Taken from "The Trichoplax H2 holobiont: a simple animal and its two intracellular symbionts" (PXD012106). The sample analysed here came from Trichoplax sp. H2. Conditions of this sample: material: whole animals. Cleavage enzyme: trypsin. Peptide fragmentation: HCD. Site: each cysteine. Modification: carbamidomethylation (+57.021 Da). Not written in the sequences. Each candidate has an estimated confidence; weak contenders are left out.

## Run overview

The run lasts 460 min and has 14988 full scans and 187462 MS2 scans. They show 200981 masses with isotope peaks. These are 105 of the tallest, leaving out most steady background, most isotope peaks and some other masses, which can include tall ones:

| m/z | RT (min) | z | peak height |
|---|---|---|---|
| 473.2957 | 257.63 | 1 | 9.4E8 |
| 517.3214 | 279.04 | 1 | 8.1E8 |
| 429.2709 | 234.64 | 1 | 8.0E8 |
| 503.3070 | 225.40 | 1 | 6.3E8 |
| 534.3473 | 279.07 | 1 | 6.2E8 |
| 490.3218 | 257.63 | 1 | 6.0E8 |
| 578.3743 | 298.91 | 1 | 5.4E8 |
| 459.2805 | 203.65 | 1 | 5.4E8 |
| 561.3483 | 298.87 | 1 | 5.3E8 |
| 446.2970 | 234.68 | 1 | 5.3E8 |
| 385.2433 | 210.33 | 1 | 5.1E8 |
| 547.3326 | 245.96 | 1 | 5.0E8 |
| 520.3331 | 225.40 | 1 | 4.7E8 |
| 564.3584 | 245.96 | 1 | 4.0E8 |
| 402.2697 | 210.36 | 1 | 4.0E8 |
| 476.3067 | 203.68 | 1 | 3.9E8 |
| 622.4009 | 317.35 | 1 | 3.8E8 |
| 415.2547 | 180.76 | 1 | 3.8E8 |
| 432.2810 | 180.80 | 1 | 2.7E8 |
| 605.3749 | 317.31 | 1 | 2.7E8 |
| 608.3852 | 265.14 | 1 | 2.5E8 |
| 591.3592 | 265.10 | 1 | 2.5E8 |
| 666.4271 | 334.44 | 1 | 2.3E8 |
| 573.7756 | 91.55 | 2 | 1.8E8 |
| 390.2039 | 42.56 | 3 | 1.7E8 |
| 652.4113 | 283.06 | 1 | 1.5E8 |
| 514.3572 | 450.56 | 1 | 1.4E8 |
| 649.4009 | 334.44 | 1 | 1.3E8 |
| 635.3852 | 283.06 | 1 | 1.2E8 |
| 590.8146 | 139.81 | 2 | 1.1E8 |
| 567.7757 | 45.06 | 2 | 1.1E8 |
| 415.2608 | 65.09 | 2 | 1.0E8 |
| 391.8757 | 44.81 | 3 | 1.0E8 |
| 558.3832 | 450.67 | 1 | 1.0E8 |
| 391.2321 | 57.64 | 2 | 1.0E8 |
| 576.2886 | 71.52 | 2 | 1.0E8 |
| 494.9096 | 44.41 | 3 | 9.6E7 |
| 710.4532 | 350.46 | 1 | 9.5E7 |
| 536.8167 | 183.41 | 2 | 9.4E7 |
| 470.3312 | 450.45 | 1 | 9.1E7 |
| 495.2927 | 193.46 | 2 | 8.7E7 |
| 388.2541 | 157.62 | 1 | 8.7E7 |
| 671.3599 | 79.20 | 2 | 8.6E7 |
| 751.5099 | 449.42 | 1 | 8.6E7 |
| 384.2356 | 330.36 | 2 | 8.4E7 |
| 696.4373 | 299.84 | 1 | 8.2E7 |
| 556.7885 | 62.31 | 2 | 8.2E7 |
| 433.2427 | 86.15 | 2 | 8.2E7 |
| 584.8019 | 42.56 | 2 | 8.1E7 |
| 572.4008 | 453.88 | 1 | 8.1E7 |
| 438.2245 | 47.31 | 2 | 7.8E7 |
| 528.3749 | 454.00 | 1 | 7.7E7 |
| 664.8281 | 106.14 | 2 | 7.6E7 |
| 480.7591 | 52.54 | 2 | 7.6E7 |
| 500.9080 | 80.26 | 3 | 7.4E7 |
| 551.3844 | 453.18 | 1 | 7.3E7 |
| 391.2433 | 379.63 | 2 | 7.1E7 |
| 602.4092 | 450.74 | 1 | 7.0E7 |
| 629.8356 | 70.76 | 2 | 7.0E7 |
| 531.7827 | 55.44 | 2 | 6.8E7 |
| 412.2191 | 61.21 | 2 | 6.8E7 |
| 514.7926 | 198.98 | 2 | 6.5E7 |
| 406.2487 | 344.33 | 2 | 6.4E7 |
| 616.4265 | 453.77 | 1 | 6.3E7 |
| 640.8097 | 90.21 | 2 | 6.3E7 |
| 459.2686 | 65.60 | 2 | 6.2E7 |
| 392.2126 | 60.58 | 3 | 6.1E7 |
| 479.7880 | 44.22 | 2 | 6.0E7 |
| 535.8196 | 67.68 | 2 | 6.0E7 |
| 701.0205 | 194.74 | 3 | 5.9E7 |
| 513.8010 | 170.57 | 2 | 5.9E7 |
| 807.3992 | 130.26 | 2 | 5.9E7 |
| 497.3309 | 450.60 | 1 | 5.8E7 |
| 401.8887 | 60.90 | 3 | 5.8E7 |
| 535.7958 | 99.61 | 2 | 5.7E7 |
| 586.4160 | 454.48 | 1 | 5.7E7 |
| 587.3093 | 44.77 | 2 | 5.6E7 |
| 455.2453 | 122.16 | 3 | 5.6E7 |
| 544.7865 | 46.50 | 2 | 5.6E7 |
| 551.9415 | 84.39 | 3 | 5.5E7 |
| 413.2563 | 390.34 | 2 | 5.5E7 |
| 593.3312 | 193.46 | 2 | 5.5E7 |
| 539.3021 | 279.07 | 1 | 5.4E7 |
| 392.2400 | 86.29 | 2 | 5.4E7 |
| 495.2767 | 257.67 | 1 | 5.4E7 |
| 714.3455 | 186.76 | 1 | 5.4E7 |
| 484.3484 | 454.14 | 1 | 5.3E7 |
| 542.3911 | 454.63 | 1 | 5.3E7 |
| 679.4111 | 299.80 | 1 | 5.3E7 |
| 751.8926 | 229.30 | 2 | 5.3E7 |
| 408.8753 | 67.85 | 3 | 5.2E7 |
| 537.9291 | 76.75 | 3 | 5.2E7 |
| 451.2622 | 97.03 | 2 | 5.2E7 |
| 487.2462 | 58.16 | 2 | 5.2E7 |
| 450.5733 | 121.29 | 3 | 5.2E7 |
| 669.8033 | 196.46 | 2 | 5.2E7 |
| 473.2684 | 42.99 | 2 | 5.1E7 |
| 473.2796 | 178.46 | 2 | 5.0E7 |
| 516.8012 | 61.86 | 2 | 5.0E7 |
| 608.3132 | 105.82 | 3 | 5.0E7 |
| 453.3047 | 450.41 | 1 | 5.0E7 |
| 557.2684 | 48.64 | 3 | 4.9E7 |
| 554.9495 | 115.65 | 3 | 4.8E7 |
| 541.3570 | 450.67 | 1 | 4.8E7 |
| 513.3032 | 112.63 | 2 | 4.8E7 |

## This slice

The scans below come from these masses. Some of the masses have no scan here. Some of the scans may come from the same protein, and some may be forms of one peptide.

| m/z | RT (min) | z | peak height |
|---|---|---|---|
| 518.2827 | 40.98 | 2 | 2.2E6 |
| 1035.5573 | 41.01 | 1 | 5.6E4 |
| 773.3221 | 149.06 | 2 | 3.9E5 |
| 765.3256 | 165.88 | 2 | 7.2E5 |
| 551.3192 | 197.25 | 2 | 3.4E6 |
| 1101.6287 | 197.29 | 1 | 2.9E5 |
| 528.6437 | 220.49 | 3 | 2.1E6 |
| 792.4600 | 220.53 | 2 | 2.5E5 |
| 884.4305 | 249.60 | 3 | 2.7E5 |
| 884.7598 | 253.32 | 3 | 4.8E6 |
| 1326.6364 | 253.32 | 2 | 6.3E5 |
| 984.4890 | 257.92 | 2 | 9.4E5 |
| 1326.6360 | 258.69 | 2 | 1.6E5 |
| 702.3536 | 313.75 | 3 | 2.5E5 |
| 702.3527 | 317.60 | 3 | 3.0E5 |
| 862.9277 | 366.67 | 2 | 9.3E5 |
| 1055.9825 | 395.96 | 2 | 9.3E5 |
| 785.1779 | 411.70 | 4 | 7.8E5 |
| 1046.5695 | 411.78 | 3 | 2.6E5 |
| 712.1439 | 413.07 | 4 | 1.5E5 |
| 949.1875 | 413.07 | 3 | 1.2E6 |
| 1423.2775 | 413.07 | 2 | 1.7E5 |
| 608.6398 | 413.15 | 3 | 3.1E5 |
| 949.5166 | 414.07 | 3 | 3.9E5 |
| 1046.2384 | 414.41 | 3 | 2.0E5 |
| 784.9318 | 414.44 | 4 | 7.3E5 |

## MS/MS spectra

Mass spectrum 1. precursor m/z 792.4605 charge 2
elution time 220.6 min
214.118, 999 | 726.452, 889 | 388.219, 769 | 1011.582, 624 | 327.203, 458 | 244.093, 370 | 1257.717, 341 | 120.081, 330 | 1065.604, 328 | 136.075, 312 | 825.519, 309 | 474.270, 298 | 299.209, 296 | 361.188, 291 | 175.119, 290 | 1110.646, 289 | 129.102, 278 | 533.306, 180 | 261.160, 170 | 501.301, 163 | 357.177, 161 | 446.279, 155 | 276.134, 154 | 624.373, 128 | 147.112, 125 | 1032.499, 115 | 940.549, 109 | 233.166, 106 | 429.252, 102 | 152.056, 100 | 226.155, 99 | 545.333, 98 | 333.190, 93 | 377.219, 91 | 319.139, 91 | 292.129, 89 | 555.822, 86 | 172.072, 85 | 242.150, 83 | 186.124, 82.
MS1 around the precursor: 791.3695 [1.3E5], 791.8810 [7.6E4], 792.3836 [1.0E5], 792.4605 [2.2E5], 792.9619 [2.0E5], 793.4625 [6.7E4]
Best match: GGVIFVADVPKLPSGK
Match confidence: firm, 99%
Ions assigned: 120.081 is imm. F, 129.102 is y1-H2O, 147.112 is y1, 186.124 is a3, 214.118 is b3, 226.155 is PK internal, 233.166 is IF-CO internal, 261.160 is IF internal, 299.209 is a4, 327.203 is b4, 388.219 is y4, 446.279 is a5, 474.270 is b5, 501.301 is y5, 533.306 is b11-H2O^2, 555.822 is y11^2, 726.452 is y7, 825.519 is y8, 940.549 is y9, 1011.582 is y10, 1065.604 is b11-H2O, 1110.646 is y11, 1257.717 is y12

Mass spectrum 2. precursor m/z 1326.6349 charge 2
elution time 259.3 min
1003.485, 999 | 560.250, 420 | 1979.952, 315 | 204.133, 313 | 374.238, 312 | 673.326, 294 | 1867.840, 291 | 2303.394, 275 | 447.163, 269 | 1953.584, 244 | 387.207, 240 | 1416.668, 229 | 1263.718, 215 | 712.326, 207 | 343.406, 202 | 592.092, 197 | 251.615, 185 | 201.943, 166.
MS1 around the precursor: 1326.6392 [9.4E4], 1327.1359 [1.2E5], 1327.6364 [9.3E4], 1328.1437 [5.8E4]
Best match: TGQCLIIGTYEN(deam)GIQPGECSVAVGK
Match confidence: good, 85%
Other candidates: TGQCLIIGTYENGIQ(deam)PGECSVAVGK [speculative, 5%]
Ions assigned under the best match: 204.133 is y2, 374.238 is y4, 387.207 is CLI internal, 447.163 is b4, 560.250 is b5, 673.326 is b6, 1003.485 is y10, 1416.668 is y14, 1979.952 is y19

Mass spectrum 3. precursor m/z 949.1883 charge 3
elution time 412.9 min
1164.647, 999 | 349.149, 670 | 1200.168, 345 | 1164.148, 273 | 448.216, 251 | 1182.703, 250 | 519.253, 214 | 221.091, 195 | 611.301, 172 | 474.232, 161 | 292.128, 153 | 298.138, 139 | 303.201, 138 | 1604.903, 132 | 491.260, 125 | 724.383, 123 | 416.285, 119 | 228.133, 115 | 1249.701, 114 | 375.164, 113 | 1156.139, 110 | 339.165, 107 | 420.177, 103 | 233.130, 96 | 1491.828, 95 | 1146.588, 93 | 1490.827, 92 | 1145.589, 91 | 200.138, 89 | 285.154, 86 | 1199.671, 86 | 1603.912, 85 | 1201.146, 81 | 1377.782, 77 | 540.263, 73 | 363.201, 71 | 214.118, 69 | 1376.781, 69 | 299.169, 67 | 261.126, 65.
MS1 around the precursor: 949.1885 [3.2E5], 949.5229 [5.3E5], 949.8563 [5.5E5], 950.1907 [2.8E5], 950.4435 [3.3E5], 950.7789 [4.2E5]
Best match: GYQVAPAELEAILNGHPAVLESAVIGVK
Match confidence: good, 90%
Ions assigned: 221.091 is b2, 285.154 is LNG internal, 298.138 is PAE internal, 299.169 is QVA internal, 303.201 is y3, 349.149 is b3, 416.285 is y4, 448.216 is b4, 491.260 is a5, 519.253 is b5, 540.263 is PAELE internal, 611.301 is PAELEA internal, 1164.148 is y23^2, 1182.703 is y12, 1199.671 is y24^2, 1376.781 is y14, 1377.782 is y14 13C, 1490.827 is y15, 1491.828 is y15 13C, 1603.912 is y16, 1604.903 is y16 13C

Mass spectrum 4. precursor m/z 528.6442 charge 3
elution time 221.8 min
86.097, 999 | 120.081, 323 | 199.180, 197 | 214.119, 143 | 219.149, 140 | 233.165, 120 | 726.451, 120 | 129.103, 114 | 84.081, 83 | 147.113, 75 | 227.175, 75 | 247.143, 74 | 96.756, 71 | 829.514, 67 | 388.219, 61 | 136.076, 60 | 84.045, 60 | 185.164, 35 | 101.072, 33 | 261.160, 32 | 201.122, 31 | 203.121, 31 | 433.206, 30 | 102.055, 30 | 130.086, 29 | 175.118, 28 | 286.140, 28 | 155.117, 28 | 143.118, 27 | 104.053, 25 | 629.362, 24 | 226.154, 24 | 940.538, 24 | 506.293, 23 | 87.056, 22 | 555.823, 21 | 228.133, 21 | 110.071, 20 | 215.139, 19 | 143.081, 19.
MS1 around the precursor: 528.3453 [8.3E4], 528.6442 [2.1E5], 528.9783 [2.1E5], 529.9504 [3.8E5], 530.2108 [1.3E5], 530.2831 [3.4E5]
The same neutral mass as scan 1, in a different charge state. Recurring here: that scan's b3, y1, y4, y7, y9 and y11^2.
Best match: GGVIFVADVPKLPSGK
Match confidence: firm, 99%
Ions assigned: 84.081 is imm. K-NH3, 86.097 is imm. L/I, 87.056 is a2, 120.081 is imm. F, 129.103 is y1-H2O, 130.086 is y1-NH3, 147.113 is y1, 214.119 is b3, 219.149 is FV-CO internal, 226.154 is PK internal, 233.165 is IF-CO internal, 247.143 is FV internal, 261.160 is IF internal, 286.140 is VAD internal, 388.219 is y4, 433.206 is FVAD internal, 506.293 is y10^2, 555.823 is y11^2, 629.362 is y12^2, 726.451 is y7, 940.538 is y9

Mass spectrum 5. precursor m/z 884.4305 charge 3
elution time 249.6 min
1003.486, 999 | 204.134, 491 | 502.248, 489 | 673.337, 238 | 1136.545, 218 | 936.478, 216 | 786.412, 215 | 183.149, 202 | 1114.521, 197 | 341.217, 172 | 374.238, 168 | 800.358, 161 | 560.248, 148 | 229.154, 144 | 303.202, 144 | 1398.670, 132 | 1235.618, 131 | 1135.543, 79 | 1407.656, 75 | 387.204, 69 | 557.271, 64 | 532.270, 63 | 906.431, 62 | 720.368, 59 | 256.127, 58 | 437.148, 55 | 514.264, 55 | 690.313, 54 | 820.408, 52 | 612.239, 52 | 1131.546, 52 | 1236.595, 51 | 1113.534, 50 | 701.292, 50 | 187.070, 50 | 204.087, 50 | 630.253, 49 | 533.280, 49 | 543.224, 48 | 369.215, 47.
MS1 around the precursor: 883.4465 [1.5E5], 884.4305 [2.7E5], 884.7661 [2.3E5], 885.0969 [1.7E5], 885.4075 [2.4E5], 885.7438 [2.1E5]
Against scan 2, the neutral mass is about 0.99 Da lighter. Recurring here: scan 2's b5, b6, y2, y4 and y10.
Best match: TGQCLIIGTYENGIQPGECSVAVGK
Match confidence: firm, 99%
Ions assigned: 187.070 is GE internal, 204.134 is y2, 303.202 is y3, 374.238 is y4, 387.204 is CLI internal, 502.248 is y10^2, 543.224 is b5-NH3, 557.271 is y11-H2O^2, 560.248 is b5, 630.253 is PGECSV internal, 673.337 is b6, 720.368 is y7, 786.412 is b7, 906.431 is y9, 1003.486 is y10, 1113.534 is y11-H2O, 1114.521 is y11-NH3, 1131.546 is y11, 1236.595 is b11, 1398.670 is y14-NH3, 1407.656 is b13
Probably mixed in: TGPIYVSVESSEQLEK (2+), giving 256.127 is b3, 369.215 is b4, 820.408 is y7, 1135.543 is y10

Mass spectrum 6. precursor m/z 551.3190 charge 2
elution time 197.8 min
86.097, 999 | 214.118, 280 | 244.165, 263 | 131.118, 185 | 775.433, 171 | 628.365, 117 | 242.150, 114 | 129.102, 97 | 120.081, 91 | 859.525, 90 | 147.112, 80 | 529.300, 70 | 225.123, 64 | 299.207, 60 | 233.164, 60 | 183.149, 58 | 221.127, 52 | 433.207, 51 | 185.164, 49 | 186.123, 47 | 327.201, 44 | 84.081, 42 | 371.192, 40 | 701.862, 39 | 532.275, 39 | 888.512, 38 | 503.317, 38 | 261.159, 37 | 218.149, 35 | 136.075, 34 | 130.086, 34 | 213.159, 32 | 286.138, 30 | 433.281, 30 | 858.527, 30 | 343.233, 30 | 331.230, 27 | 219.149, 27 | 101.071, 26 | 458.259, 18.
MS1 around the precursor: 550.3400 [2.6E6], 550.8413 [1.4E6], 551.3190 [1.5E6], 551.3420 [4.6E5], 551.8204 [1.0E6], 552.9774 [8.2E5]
Compared with scan 1, the neutral mass is about 482.28 Da lighter. The peaks in common include scan 1's b3, b4 and y1. Moved by the same mass: that scan's y7 to 244.165 (y2 here), y8 to 343.233 (y3 here), y9 to 458.259 (y4 here), y10 to 529.300 (y5 here), y11 to 628.365 (y6 here).
Best match: GGVIFVADVPK
Match confidence: firm, 99%
Ions assigned: 84.081 is imm. K-NH3, 86.097 is imm. L/I, 120.081 is imm. F, 129.102 is y1-H2O, 130.086 is y1-NH3, 147.112 is y1, 185.164 is VI-CO internal, 186.123 is a3, 213.159 is VI internal, 214.118 is b3, 233.164 is IF-CO internal, 244.165 is y2, 261.159 is IF internal, 286.138 is VAD internal, 299.207 is a4, 327.201 is b4, 343.233 is y3, 433.207 is FVAD internal, 458.259 is y4, 529.300 is y5, 628.365 is y6, 775.433 is y7, 888.512 is y8
Probably mixed in: LQELLATIAK (2+), giving 218.149 is y2, 242.150 is b2, 331.230 is y3, 371.192 is b3, 503.317 is y5, 858.527 is y8

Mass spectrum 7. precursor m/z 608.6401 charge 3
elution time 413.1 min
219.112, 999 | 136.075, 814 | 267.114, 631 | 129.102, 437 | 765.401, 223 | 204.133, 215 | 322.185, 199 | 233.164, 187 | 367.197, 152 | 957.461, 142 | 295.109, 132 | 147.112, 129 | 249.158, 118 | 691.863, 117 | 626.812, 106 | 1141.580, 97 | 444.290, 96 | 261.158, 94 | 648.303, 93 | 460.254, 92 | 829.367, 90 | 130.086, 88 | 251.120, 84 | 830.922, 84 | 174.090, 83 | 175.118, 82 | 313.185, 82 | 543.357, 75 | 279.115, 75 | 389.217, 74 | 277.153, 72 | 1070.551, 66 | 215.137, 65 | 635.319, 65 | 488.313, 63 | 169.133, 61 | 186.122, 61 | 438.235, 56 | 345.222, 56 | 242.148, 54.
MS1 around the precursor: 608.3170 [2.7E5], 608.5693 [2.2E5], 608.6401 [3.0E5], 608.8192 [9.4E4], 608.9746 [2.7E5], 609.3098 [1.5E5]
Best match: YMFLQAIKDEFAYGK
Match confidence: firm, 99%
Ions assigned: 129.102 is y1-H2O, 130.086 is y1-NH3, 136.075 is imm. Y, 147.112 is y1, 186.122 is y2-H2O, 204.133 is y2, 219.112 is FA internal, 233.164 is FL-CO internal, 242.148 is LQ internal, 251.120 is MF-CO internal, 261.158 is FL internal, 267.114 is a2, 279.115 is MF internal, 295.109 is b2, 313.185 is LQA internal, 367.197 is y3, 389.217 is FLQ internal, 438.235 is y4, 460.254 is FLQA internal, 626.812 is y11-NH3^2, 635.319 is y11^2, 691.863 is y12^2, 765.401 is y13^2, 829.367 is y7, 830.922 is y14^2, 957.461 is y8, 1070.551 is y9, 1141.580 is y10

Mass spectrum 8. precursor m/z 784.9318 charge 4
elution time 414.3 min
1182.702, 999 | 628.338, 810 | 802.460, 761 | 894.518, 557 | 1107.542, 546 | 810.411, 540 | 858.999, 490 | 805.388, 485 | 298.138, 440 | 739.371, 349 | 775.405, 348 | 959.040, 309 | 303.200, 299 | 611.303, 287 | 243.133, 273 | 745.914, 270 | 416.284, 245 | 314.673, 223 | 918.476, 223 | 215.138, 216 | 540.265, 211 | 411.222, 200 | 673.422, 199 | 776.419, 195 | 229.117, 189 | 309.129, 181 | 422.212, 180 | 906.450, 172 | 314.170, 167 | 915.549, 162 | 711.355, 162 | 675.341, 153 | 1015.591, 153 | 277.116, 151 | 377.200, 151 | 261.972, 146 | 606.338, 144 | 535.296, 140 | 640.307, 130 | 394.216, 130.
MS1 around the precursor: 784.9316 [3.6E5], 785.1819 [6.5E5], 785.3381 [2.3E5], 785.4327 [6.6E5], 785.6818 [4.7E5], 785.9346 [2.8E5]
Against scan 3, this peptide measures about 291.16 Da heavier. Recurring here: scan 3's y3, y4 and y12. Moved by the same mass: that scan's b3 to 640.307 (b5 here), b4 to 739.371 (b6 here), b5 to 810.411 (b7 here).
Best match: YKGYQVAPAELEAILNGHPAVLESAVIGVK
Match confidence: good, 90%
Ions assigned: 215.138 is EL-CO internal, 243.133 is EL internal, 298.138 is PAE internal, 303.200 is y3, 309.129 is NGH internal, 314.170 is AEL internal, 411.222 is PAEL internal, 416.284 is y4, 422.212 is LNGH internal, 540.265 is PAELE internal, 611.303 is PAELEA internal, 640.307 is b5, 673.422 is y7, 675.341 is b12^2, 739.371 is b6, 745.914 is y15^2, 802.460 is y8, 810.411 is b7, 858.999 is y17^2, 894.518 is y18^2, 915.549 is y9, 959.040 is y19^2, 1015.591 is y20^2, 1107.542 is b10, 1182.702 is y12

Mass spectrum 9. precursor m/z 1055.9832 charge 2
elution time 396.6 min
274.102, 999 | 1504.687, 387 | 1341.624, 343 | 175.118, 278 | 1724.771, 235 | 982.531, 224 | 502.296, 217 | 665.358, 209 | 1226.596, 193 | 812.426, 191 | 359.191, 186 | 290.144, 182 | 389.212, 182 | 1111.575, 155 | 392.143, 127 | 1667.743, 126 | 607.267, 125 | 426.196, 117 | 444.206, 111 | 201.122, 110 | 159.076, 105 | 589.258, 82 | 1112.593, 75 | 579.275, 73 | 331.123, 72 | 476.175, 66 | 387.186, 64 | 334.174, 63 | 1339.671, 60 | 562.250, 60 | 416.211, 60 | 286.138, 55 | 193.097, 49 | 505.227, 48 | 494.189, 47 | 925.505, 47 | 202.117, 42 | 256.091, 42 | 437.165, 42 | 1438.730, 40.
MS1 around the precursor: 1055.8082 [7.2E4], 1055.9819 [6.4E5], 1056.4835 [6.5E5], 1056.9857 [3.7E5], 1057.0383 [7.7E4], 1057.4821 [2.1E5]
Best match: TGDIGYYDDEGLFYLVDR
Match confidence: firm, 99%
Ions assigned: 159.076 is b2, 175.118 is y1, 256.091 is b3-H2O, 274.102 is b3, 286.138 is GDI internal, 290.144 is y2, 334.174 is IGY internal, 359.191 is a4, 387.186 is b4, 389.212 is y3, 416.211 is a5, 426.196 is b5-H2O, 444.206 is b5, 502.296 is y4, 579.275 is a6, 589.258 is b6-H2O, 607.267 is b6, 665.358 is y5, 812.426 is y6, 925.505 is y7, 982.531 is y8, 1111.575 is y9, 1226.596 is y10, 1341.624 is y11, 1504.687 is y12, 1667.743 is y13, 1724.771 is y14

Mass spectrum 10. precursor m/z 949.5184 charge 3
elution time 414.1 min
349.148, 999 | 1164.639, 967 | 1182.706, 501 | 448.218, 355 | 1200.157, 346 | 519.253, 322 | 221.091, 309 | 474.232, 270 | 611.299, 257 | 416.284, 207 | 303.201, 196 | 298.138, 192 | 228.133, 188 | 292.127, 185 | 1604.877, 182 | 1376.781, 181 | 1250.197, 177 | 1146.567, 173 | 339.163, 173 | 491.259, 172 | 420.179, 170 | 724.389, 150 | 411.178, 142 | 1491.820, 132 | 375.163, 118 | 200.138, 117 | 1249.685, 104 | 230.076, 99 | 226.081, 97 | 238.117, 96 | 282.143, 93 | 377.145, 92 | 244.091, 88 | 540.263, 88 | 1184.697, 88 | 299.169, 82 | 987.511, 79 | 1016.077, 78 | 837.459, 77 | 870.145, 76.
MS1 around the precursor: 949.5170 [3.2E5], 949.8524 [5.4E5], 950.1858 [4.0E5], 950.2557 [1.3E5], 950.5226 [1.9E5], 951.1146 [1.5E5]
Compared with scan 3, the neutral mass is about 0.99 Da heavier. Recurring here: that scan's b2, b3, b4, b5, y3, y4, y12 and y14. Shifted by that mass, divided by the ion's charge: that scan's y15 to 1491.820, y23^2 to 1164.639, y24^2 to 1200.157.
Best match: GYQVAPAELEAILN(deam)GHPAVLESAVIGVK
Match confidence: good, 90%
Ions assigned: 200.138 is QV-CO internal, 221.091 is b2, 228.133 is QV internal, 292.127 is YQ internal, 298.138 is PAE internal, 299.169 is QVA internal, 303.201 is y3, 349.148 is b3, 416.284 is y4, 448.218 is b4, 491.259 is a5, 519.253 is b5, 540.263 is PAELE internal, 611.299 is PAELEA internal, 1016.077 is y20^2, 1164.639 is y23^2, 1182.706 is y12, 1200.157 is y24^2, 1249.685 is y25^2, 1250.197 is y25^2 13C, 1376.781 is y14, 1491.820 is y15

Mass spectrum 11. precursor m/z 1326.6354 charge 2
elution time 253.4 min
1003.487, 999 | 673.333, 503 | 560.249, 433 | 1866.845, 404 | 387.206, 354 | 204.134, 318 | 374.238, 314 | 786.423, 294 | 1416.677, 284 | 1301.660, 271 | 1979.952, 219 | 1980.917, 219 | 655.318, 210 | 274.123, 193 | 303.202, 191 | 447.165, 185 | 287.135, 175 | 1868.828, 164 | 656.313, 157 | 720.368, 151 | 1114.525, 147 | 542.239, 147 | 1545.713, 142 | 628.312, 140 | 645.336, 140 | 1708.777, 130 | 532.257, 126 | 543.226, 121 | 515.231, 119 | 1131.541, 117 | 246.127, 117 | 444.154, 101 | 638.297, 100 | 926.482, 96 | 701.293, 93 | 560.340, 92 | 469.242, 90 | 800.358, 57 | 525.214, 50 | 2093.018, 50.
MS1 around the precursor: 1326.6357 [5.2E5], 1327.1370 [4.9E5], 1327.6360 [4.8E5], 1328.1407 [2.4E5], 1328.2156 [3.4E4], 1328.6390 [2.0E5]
Same precursor as scan 2, but 6 min earlier. The peaks in common include that scan's b4, b5, b6, y2, y4, y10, y14 and y19.
Best match: TGQCLIIGTYEN(deam)GIQPGECSVAVGK
Match confidence: firm, 99%
Ions assigned: 204.134 is y2, 246.127 is CL-CO internal, 274.123 is CL internal, 287.135 is b3, 303.202 is y3, 374.238 is y4, 387.206 is CLI internal, 444.154 is PGEC internal, 447.165 is b4, 532.257 is a5, 542.239 is b5-H2O, 543.226 is b5-NH3, 560.249 is b5, 560.340 is y6, 645.336 is a6, 655.318 is b6-H2O, 656.313 is b6-NH3, 673.333 is b6, 720.368 is y7, 786.423 is b7, 926.482 is b9-H2O, 1003.487 is y10, 1114.525 is y11-NH3, 1131.541 is y11, 1301.660 is y13, 1416.677 is y14, 1545.713 is y15, 1708.777 is y16, 1866.845 is y18, 1979.952 is y19, 2093.018 is y20

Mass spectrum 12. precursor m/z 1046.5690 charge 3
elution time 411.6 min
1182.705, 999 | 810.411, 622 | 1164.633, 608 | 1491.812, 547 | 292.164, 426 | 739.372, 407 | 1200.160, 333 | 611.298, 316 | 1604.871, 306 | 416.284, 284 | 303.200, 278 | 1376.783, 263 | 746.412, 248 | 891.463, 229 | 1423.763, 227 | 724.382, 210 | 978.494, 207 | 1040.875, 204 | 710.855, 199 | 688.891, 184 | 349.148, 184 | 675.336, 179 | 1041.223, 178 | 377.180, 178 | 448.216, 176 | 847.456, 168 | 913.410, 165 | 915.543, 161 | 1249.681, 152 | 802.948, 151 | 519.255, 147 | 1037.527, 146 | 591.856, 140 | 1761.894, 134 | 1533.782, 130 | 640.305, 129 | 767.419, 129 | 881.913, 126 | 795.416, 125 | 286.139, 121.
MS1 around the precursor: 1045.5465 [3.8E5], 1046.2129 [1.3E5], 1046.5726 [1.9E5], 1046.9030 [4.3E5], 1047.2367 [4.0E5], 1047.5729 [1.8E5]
Relative to scan 8, the neutral mass is about 0.99 Da heavier. Shared peaks include that scan's b5, b6, b7, b12^2, y3, y4, y9 and y12. Shifted by that mass, divided by the ion's charge: that scan's y15^2 to 746.412.
Best match: YKGYQVAPAELEAILN(deam)GHPAVLESAVIGVK
Match confidence: good, 90%
Ions assigned: 286.139 is LN(deam)G internal, 292.164 is b2, 303.200 is y3, 349.148 is GYQ internal, 416.284 is y4, 448.216 is GYQV internal, 591.856 is y12^2, 611.298 is PAELEA internal, 640.305 is b5, 675.336 is b12^2, 688.891 is y14^2, 710.855 is b13^2, 739.372 is b6, 746.412 is y15^2, 802.948 is y16^2, 810.411 is b7, 915.543 is y9, 978.494 is b9, 1040.875 is precursor-NH3^3, 1164.633 is y23^2, 1182.705 is y12, 1200.160 is y24^2, 1249.681 is y25^2, 1376.783 is y14, 1423.763 is y28^2, 1491.812 is y15, 1533.782 is b14, 1604.871 is y16, 1761.894 is b16

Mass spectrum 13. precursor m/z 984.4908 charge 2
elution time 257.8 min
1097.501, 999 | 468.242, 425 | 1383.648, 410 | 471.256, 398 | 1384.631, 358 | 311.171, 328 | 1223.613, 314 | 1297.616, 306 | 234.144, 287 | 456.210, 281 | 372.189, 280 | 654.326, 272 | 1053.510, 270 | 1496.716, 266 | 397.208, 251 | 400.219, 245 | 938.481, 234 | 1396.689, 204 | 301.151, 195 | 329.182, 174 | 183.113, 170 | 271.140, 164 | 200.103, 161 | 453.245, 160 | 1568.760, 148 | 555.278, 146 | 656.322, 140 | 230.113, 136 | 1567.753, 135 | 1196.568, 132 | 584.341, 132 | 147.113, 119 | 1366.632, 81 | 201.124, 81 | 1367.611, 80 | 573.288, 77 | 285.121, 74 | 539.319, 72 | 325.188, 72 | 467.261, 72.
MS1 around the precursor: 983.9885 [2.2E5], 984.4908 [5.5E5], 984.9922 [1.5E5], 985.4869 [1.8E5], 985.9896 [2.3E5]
Best match: VTEAAICGLDGNLWAYSK
Match confidence: good, 90%
Ions assigned: 147.113 is y1, 183.113 is b2-H2O, 201.124 is b2, 234.144 is y2, 397.208 is y3, 468.242 is y4, 654.326 is y5, 938.481 is y8, 1053.510 is y9, 1223.613 is y11, 1297.616 is b13-NH3, 1366.632 is y12-NH3, 1383.648 is y12, 1496.716 is y13, 1567.753 is y14, 1568.760 is y14 13C

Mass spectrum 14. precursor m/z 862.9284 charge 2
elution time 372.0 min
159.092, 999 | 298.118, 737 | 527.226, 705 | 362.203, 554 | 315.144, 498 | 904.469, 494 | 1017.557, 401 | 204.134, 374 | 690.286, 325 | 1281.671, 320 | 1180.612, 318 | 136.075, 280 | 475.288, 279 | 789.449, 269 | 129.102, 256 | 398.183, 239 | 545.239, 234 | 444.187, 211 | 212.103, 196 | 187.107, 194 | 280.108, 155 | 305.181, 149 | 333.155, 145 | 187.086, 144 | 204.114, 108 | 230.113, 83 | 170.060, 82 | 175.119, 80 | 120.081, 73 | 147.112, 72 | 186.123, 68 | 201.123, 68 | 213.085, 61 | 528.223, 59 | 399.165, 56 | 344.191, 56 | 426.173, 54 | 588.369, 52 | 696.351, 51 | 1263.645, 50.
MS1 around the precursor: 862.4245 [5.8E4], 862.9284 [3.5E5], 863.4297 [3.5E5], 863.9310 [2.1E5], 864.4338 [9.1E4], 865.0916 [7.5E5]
Best match: (ac)-SWQTYIDSNLLGTGK
Match confidence: firm, 99%
Ions assigned: 129.102 is y1-H2O, 136.075 is imm. Y, 147.112 is y1, 159.092 is imm. W, 186.123 is y2-H2O, 187.107 is y2-NH3, 204.134 is y2, 212.103 is QT-H2O internal, 230.113 is QT internal, 298.118 is b2-H2O, 305.181 is y3, 315.144 is WQ internal, 344.191 is y4-H2O, 362.203 is y4, 426.173 is b3-H2O, 444.187 is b3, 475.288 is y5, 527.226 is b4-H2O, 545.239 is b4, 588.369 is y6, 690.286 is b5-H2O, 696.351 is y13-H2O^2, 789.449 is y8, 904.469 is y9, 1017.557 is y10, 1180.612 is y11, 1263.645 is y12-H2O, 1281.671 is y12

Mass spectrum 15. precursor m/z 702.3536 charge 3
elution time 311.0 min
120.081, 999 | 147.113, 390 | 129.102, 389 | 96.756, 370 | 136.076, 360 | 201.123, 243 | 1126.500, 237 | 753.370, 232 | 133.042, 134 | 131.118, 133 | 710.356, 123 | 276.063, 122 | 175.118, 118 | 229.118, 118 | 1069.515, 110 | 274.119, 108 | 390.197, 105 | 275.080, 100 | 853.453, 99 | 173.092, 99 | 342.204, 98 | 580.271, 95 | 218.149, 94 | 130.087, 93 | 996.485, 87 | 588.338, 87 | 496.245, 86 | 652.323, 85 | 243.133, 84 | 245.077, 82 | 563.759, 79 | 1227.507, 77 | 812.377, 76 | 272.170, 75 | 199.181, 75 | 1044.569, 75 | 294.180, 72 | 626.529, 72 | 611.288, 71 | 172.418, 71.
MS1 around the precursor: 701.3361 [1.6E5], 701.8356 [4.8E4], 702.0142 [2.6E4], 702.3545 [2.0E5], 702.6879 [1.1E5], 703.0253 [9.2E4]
Best match: RPNQDVTAEDLITYVNEK
Match confidence: good, 90%
Ions assigned: 129.102 is y1-H2O, 130.087 is y1-NH3, 136.076 is imm. Y, 147.113 is y1, 390.197 is y3, 563.759 is b10^2, 611.288 is b5, 652.323 is y5, 710.356 is b6, 753.370 is y6, 1126.500 is b10

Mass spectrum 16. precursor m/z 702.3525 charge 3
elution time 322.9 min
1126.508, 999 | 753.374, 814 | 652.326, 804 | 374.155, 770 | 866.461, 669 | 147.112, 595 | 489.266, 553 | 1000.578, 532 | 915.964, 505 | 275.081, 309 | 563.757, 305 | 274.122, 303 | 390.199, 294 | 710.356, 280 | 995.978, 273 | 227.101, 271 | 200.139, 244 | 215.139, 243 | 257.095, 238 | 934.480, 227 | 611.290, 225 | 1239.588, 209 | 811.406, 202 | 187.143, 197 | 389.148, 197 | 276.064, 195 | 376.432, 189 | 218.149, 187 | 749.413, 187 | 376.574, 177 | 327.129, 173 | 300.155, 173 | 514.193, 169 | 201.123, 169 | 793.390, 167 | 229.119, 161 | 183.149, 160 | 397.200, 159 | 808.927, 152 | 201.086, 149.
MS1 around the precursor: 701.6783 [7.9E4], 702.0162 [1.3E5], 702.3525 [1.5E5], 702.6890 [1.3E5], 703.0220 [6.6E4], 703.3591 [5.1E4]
The same precursor as scan 15, but 12 min later. Shared peaks include scan 15's b5, b6, b10, b10^2, y1, y3, y5 and y6.
Best match: RPNQDVTAEDLITYVNEK
Match confidence: firm, 99%
Ions assigned: 147.112 is y1, 187.143 is IT-CO internal, 201.086 is AE internal, 201.123 is VT internal, 215.139 is IT internal, 229.119 is DL internal, 390.199 is y3, 397.200 is b7-H2O^2, 489.266 is y4, 563.757 is b10^2, 611.290 is b5, 652.326 is y5, 710.356 is b6, 753.374 is y6, 793.390 is b7-H2O, 811.406 is b7, 866.461 is y7, 1126.508 is b10, 1239.588 is b11

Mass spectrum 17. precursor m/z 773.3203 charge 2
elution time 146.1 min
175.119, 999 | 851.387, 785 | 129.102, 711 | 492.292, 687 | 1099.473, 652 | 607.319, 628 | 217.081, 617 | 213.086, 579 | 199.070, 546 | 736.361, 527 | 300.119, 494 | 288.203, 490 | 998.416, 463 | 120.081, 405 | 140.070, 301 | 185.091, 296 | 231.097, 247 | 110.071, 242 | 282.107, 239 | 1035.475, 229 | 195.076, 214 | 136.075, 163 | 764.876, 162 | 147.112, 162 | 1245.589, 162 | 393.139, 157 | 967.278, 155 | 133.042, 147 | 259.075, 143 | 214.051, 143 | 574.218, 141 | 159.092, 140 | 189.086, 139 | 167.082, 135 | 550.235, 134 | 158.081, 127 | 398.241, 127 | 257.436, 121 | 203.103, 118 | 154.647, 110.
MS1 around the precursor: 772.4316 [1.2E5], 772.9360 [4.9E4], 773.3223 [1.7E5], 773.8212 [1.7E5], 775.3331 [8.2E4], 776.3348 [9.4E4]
Best match: ETSETM(ox)DEDGFLR
Match confidence: firm, 99%
Ions assigned: 120.081 is imm. F, 175.119 is y1, 189.086 is TS internal, 199.070 is SE-H2O internal, 203.103 is a2, 213.086 is b2-H2O, 217.081 is SE internal, 231.097 is b2, 288.203 is y2, 300.119 is b3-H2O, 492.292 is y4, 550.235 is y9^2, 607.319 is y5, 736.361 is y6, 851.387 is y7, 998.416 is y8, 1035.475 is y9-CH4SO, 1099.473 is y9

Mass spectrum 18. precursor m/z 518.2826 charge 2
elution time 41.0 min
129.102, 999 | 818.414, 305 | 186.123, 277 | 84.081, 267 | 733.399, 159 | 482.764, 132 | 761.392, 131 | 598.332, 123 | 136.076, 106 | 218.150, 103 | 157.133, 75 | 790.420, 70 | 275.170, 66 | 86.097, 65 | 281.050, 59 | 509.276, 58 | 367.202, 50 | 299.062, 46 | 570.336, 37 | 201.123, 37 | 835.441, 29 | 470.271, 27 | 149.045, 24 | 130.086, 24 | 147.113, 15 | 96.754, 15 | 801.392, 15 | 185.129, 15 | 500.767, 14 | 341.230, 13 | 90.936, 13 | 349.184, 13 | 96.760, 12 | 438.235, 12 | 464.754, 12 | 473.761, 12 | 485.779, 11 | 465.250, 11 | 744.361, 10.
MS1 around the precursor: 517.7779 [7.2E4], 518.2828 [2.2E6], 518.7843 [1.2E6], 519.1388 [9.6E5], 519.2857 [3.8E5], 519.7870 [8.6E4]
Best match: ALREQYGKA
Match confidence: firm, 99%
Ions assigned: 84.081 is imm. K-NH3, 86.097 is imm. L/I, 136.076 is imm. Y, 157.133 is a2, 185.129 is b2, 201.123 is y2-NH3, 218.150 is y2, 275.170 is y3, 341.230 is b3, 438.235 is y4, 464.754 is b8-H2O^2, 465.250 is b8-NH3^2, 470.271 is b4, 473.761 is b8^2, 482.764 is y8^2, 509.276 is precursor-H2O^2, 570.336 is a5, 598.332 is b5, 733.399 is a6, 744.361 is b6-NH3, 761.392 is b6, 790.420 is a7, 801.392 is b7-NH3, 818.414 is b7

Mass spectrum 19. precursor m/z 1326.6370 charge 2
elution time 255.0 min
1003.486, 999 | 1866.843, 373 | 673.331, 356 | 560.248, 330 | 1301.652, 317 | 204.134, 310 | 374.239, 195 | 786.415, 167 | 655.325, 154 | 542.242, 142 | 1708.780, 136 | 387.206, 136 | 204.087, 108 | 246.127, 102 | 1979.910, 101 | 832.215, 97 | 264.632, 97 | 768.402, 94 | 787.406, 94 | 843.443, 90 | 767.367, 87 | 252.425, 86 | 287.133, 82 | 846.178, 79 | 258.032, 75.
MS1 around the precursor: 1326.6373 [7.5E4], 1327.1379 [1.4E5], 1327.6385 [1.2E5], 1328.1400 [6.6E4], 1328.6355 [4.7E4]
Same precursor as scan 11, but 2 min later. Recurring here: that scan's b7, y2, y4, y10, y13, y16, y18 and y19.
Best match: TGQCLIIGTYEN(deam)GIQPGECSVAVGK
Match confidence: good, 85%
Other candidates: something unlisted [speculative, 15%]
Ions assigned: 204.134 is y2, 287.133 is b3, 374.239 is y4, 387.206 is CLI internal, 542.242 is b5-H2O, 560.248 is b5, 655.325 is b6-H2O, 673.331 is b6, 768.402 is b7-H2O, 786.415 is b7, 843.443 is b8, 1003.486 is y10, 1301.652 is y13, 1708.780 is y16, 1866.843 is y18, 1979.910 is y19

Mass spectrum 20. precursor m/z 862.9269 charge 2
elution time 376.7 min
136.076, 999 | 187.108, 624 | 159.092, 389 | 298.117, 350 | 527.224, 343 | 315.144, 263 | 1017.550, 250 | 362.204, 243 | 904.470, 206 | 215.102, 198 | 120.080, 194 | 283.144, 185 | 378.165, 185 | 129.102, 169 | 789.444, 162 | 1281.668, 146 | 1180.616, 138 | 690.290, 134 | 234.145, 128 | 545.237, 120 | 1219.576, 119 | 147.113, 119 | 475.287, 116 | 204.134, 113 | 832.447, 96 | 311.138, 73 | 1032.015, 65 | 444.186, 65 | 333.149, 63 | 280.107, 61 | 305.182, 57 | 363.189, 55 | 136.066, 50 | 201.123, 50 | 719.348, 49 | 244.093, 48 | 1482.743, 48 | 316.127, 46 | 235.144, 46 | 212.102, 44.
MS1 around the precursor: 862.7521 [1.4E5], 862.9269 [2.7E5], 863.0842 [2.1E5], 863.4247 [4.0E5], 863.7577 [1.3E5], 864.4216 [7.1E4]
The same precursor as scan 14, but 5 min later. Recurring here: that scan's y3, y4, y5, y8, y9, y10, y11 and y12.
Best match: (ac)-SWQTYIDSNLLGTGK
Match confidence: firm, 99%
Ions assigned: 129.102 is y1-H2O, 136.076 is imm. Y, 147.113 is y1, 159.092 is imm. W, 187.108 is y2-NH3, 204.134 is y2, 298.117 is b2-H2O, 305.182 is y3, 315.144 is WQ internal, 316.127 is b2, 362.204 is y4, 444.186 is b3, 475.287 is y5, 527.224 is b4-H2O, 545.237 is b4, 690.290 is b5-H2O, 789.444 is y8, 904.470 is y9, 1017.550 is y10, 1180.616 is y11, 1281.668 is y12

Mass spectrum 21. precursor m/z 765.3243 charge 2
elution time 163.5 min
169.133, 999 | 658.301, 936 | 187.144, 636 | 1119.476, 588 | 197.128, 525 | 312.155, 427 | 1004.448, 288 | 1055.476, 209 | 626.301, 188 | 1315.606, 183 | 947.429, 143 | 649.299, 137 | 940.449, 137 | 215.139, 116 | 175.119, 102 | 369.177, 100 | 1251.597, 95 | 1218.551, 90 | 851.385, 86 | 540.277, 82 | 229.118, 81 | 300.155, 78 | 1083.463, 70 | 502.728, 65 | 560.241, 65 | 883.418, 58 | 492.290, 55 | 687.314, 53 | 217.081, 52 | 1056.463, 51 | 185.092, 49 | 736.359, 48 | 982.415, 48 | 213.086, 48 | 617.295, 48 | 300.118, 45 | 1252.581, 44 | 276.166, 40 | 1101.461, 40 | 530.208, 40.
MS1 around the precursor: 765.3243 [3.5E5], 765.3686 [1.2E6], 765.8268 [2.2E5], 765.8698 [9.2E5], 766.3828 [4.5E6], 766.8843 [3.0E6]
Against scan 17, this peptide measures about 15.99 Da lighter. The peaks in common include that scan's y1, y4, y6 and y7. Moved by the same mass: scan 17's y8 to 982.415, y9 to 1083.463.
Best match: ETSETMDEDGFLR
Match confidence: good, 90%
Ions assigned: 175.119 is y1, 213.086 is b2-H2O, 300.118 is b3-H2O, 492.290 is y4, 530.208 is b5-H2O, 736.359 is y6, 851.385 is y7, 982.415 is y8, 1083.463 is y9

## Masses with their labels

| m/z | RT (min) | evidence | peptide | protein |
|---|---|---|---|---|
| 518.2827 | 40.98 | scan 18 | ALREQYGKA | 4-coumarate--CoA ligase (B3S1W0) |
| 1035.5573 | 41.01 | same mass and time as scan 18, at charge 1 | ALREQYGKA | 4-coumarate--CoA ligase (B3S1W0) |
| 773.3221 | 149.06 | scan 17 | ETSETM(ox)DEDGFLR | 4-coumarate--CoA ligase (B3S1W0) |
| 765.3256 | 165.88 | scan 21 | ETSETMDEDGFLR | 4-coumarate--CoA ligase (B3S1W0) |
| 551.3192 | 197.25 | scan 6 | GGVIFVADVPK | 4-coumarate--CoA ligase (B3S1W0) |
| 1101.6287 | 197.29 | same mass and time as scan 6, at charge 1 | GGVIFVADVPK | 4-coumarate--CoA ligase (B3S1W0) |
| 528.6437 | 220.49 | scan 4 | GGVIFVADVPKLPSGK | 4-coumarate--CoA ligase (B3S1W0) |
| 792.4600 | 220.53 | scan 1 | GGVIFVADVPKLPSGK | 4-coumarate--CoA ligase (B3S1W0) |
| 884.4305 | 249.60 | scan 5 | TGQCLIIGTYENGIQPGECSVAVGK | Profilin (B3RIX1) |
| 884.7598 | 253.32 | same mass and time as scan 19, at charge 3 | TGQCLIIGTYEN(deam)GIQPGECSVAVGK | Profilin (B3RIX1) |
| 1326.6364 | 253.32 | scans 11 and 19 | TGQCLIIGTYEN(deam)GIQPGECSVAVGK | Profilin (B3RIX1) |
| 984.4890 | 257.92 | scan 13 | VTEAAICGLDGNLWAYSK | Profilin (B3RIX1) |
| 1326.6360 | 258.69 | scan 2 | TGQCLIIGTYEN(deam)GIQPGECSVAVGK | Profilin (B3RIX1) |
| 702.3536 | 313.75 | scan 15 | RPNQDVTAEDLITYVNEK | 4-coumarate--CoA ligase (B3S1W0) |
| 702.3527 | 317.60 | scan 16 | RPNQDVTAEDLITYVNEK | 4-coumarate--CoA ligase (B3S1W0) |
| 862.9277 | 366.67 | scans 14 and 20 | (ac)-SWQTYIDSNLLGTGK | Profilin (B3RIX1) |
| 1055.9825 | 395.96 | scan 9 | TGDIGYYDDEGLFYLVDR | 4-coumarate--CoA ligase (B3S1W0) |
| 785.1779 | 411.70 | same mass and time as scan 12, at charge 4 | YKGYQVAPAELEAILN(deam)GHPAVLESAVIGVK | 4-coumarate--CoA ligase (B3S1W0) |
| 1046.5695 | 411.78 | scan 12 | YKGYQVAPAELEAILN(deam)GHPAVLESAVIGVK | 4-coumarate--CoA ligase (B3S1W0) |
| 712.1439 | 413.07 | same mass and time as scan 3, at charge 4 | GYQVAPAELEAILNGHPAVLESAVIGVK | 4-coumarate--CoA ligase (B3S1W0) |
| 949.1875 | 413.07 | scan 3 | GYQVAPAELEAILNGHPAVLESAVIGVK | 4-coumarate--CoA ligase (B3S1W0) |
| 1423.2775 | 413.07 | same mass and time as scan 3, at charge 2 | GYQVAPAELEAILNGHPAVLESAVIGVK | 4-coumarate--CoA ligase (B3S1W0) |
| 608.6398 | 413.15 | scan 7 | YMFLQAIKDEFAYGK | Profilin (B3RIX1) |
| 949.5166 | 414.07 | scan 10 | GYQVAPAELEAILN(deam)GHPAVLESAVIGVK | 4-coumarate--CoA ligase (B3S1W0) |
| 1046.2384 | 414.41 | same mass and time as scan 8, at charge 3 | YKGYQVAPAELEAILNGHPAVLESAVIGVK | 4-coumarate--CoA ligase (B3S1W0) |
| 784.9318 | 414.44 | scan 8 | YKGYQVAPAELEAILNGHPAVLESAVIGVK | 4-coumarate--CoA ligase (B3S1W0) |

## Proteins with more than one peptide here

- Scans 1, 3, 4, 6, 8, 9, 10, 12, 15, 16, 17, 18 and 21: 8 peptides of 4-coumarate--CoA ligase (TRIADDRAFT_37979, B3S1W0, Trichoplax adhaerens). These scans cover residues 343-373, 380-409, 424-441, 450-465 and 470-478 of its 478 residues.
- Scans 2, 5, 7, 11, 13, 14, 19 and 20: 4 peptides of Profilin (TRIADDRAFT_35180, B3RIX1, Trichoplax adhaerens). These scans cover residues 2-34, 69-83 and 94-118 of its 128 residues.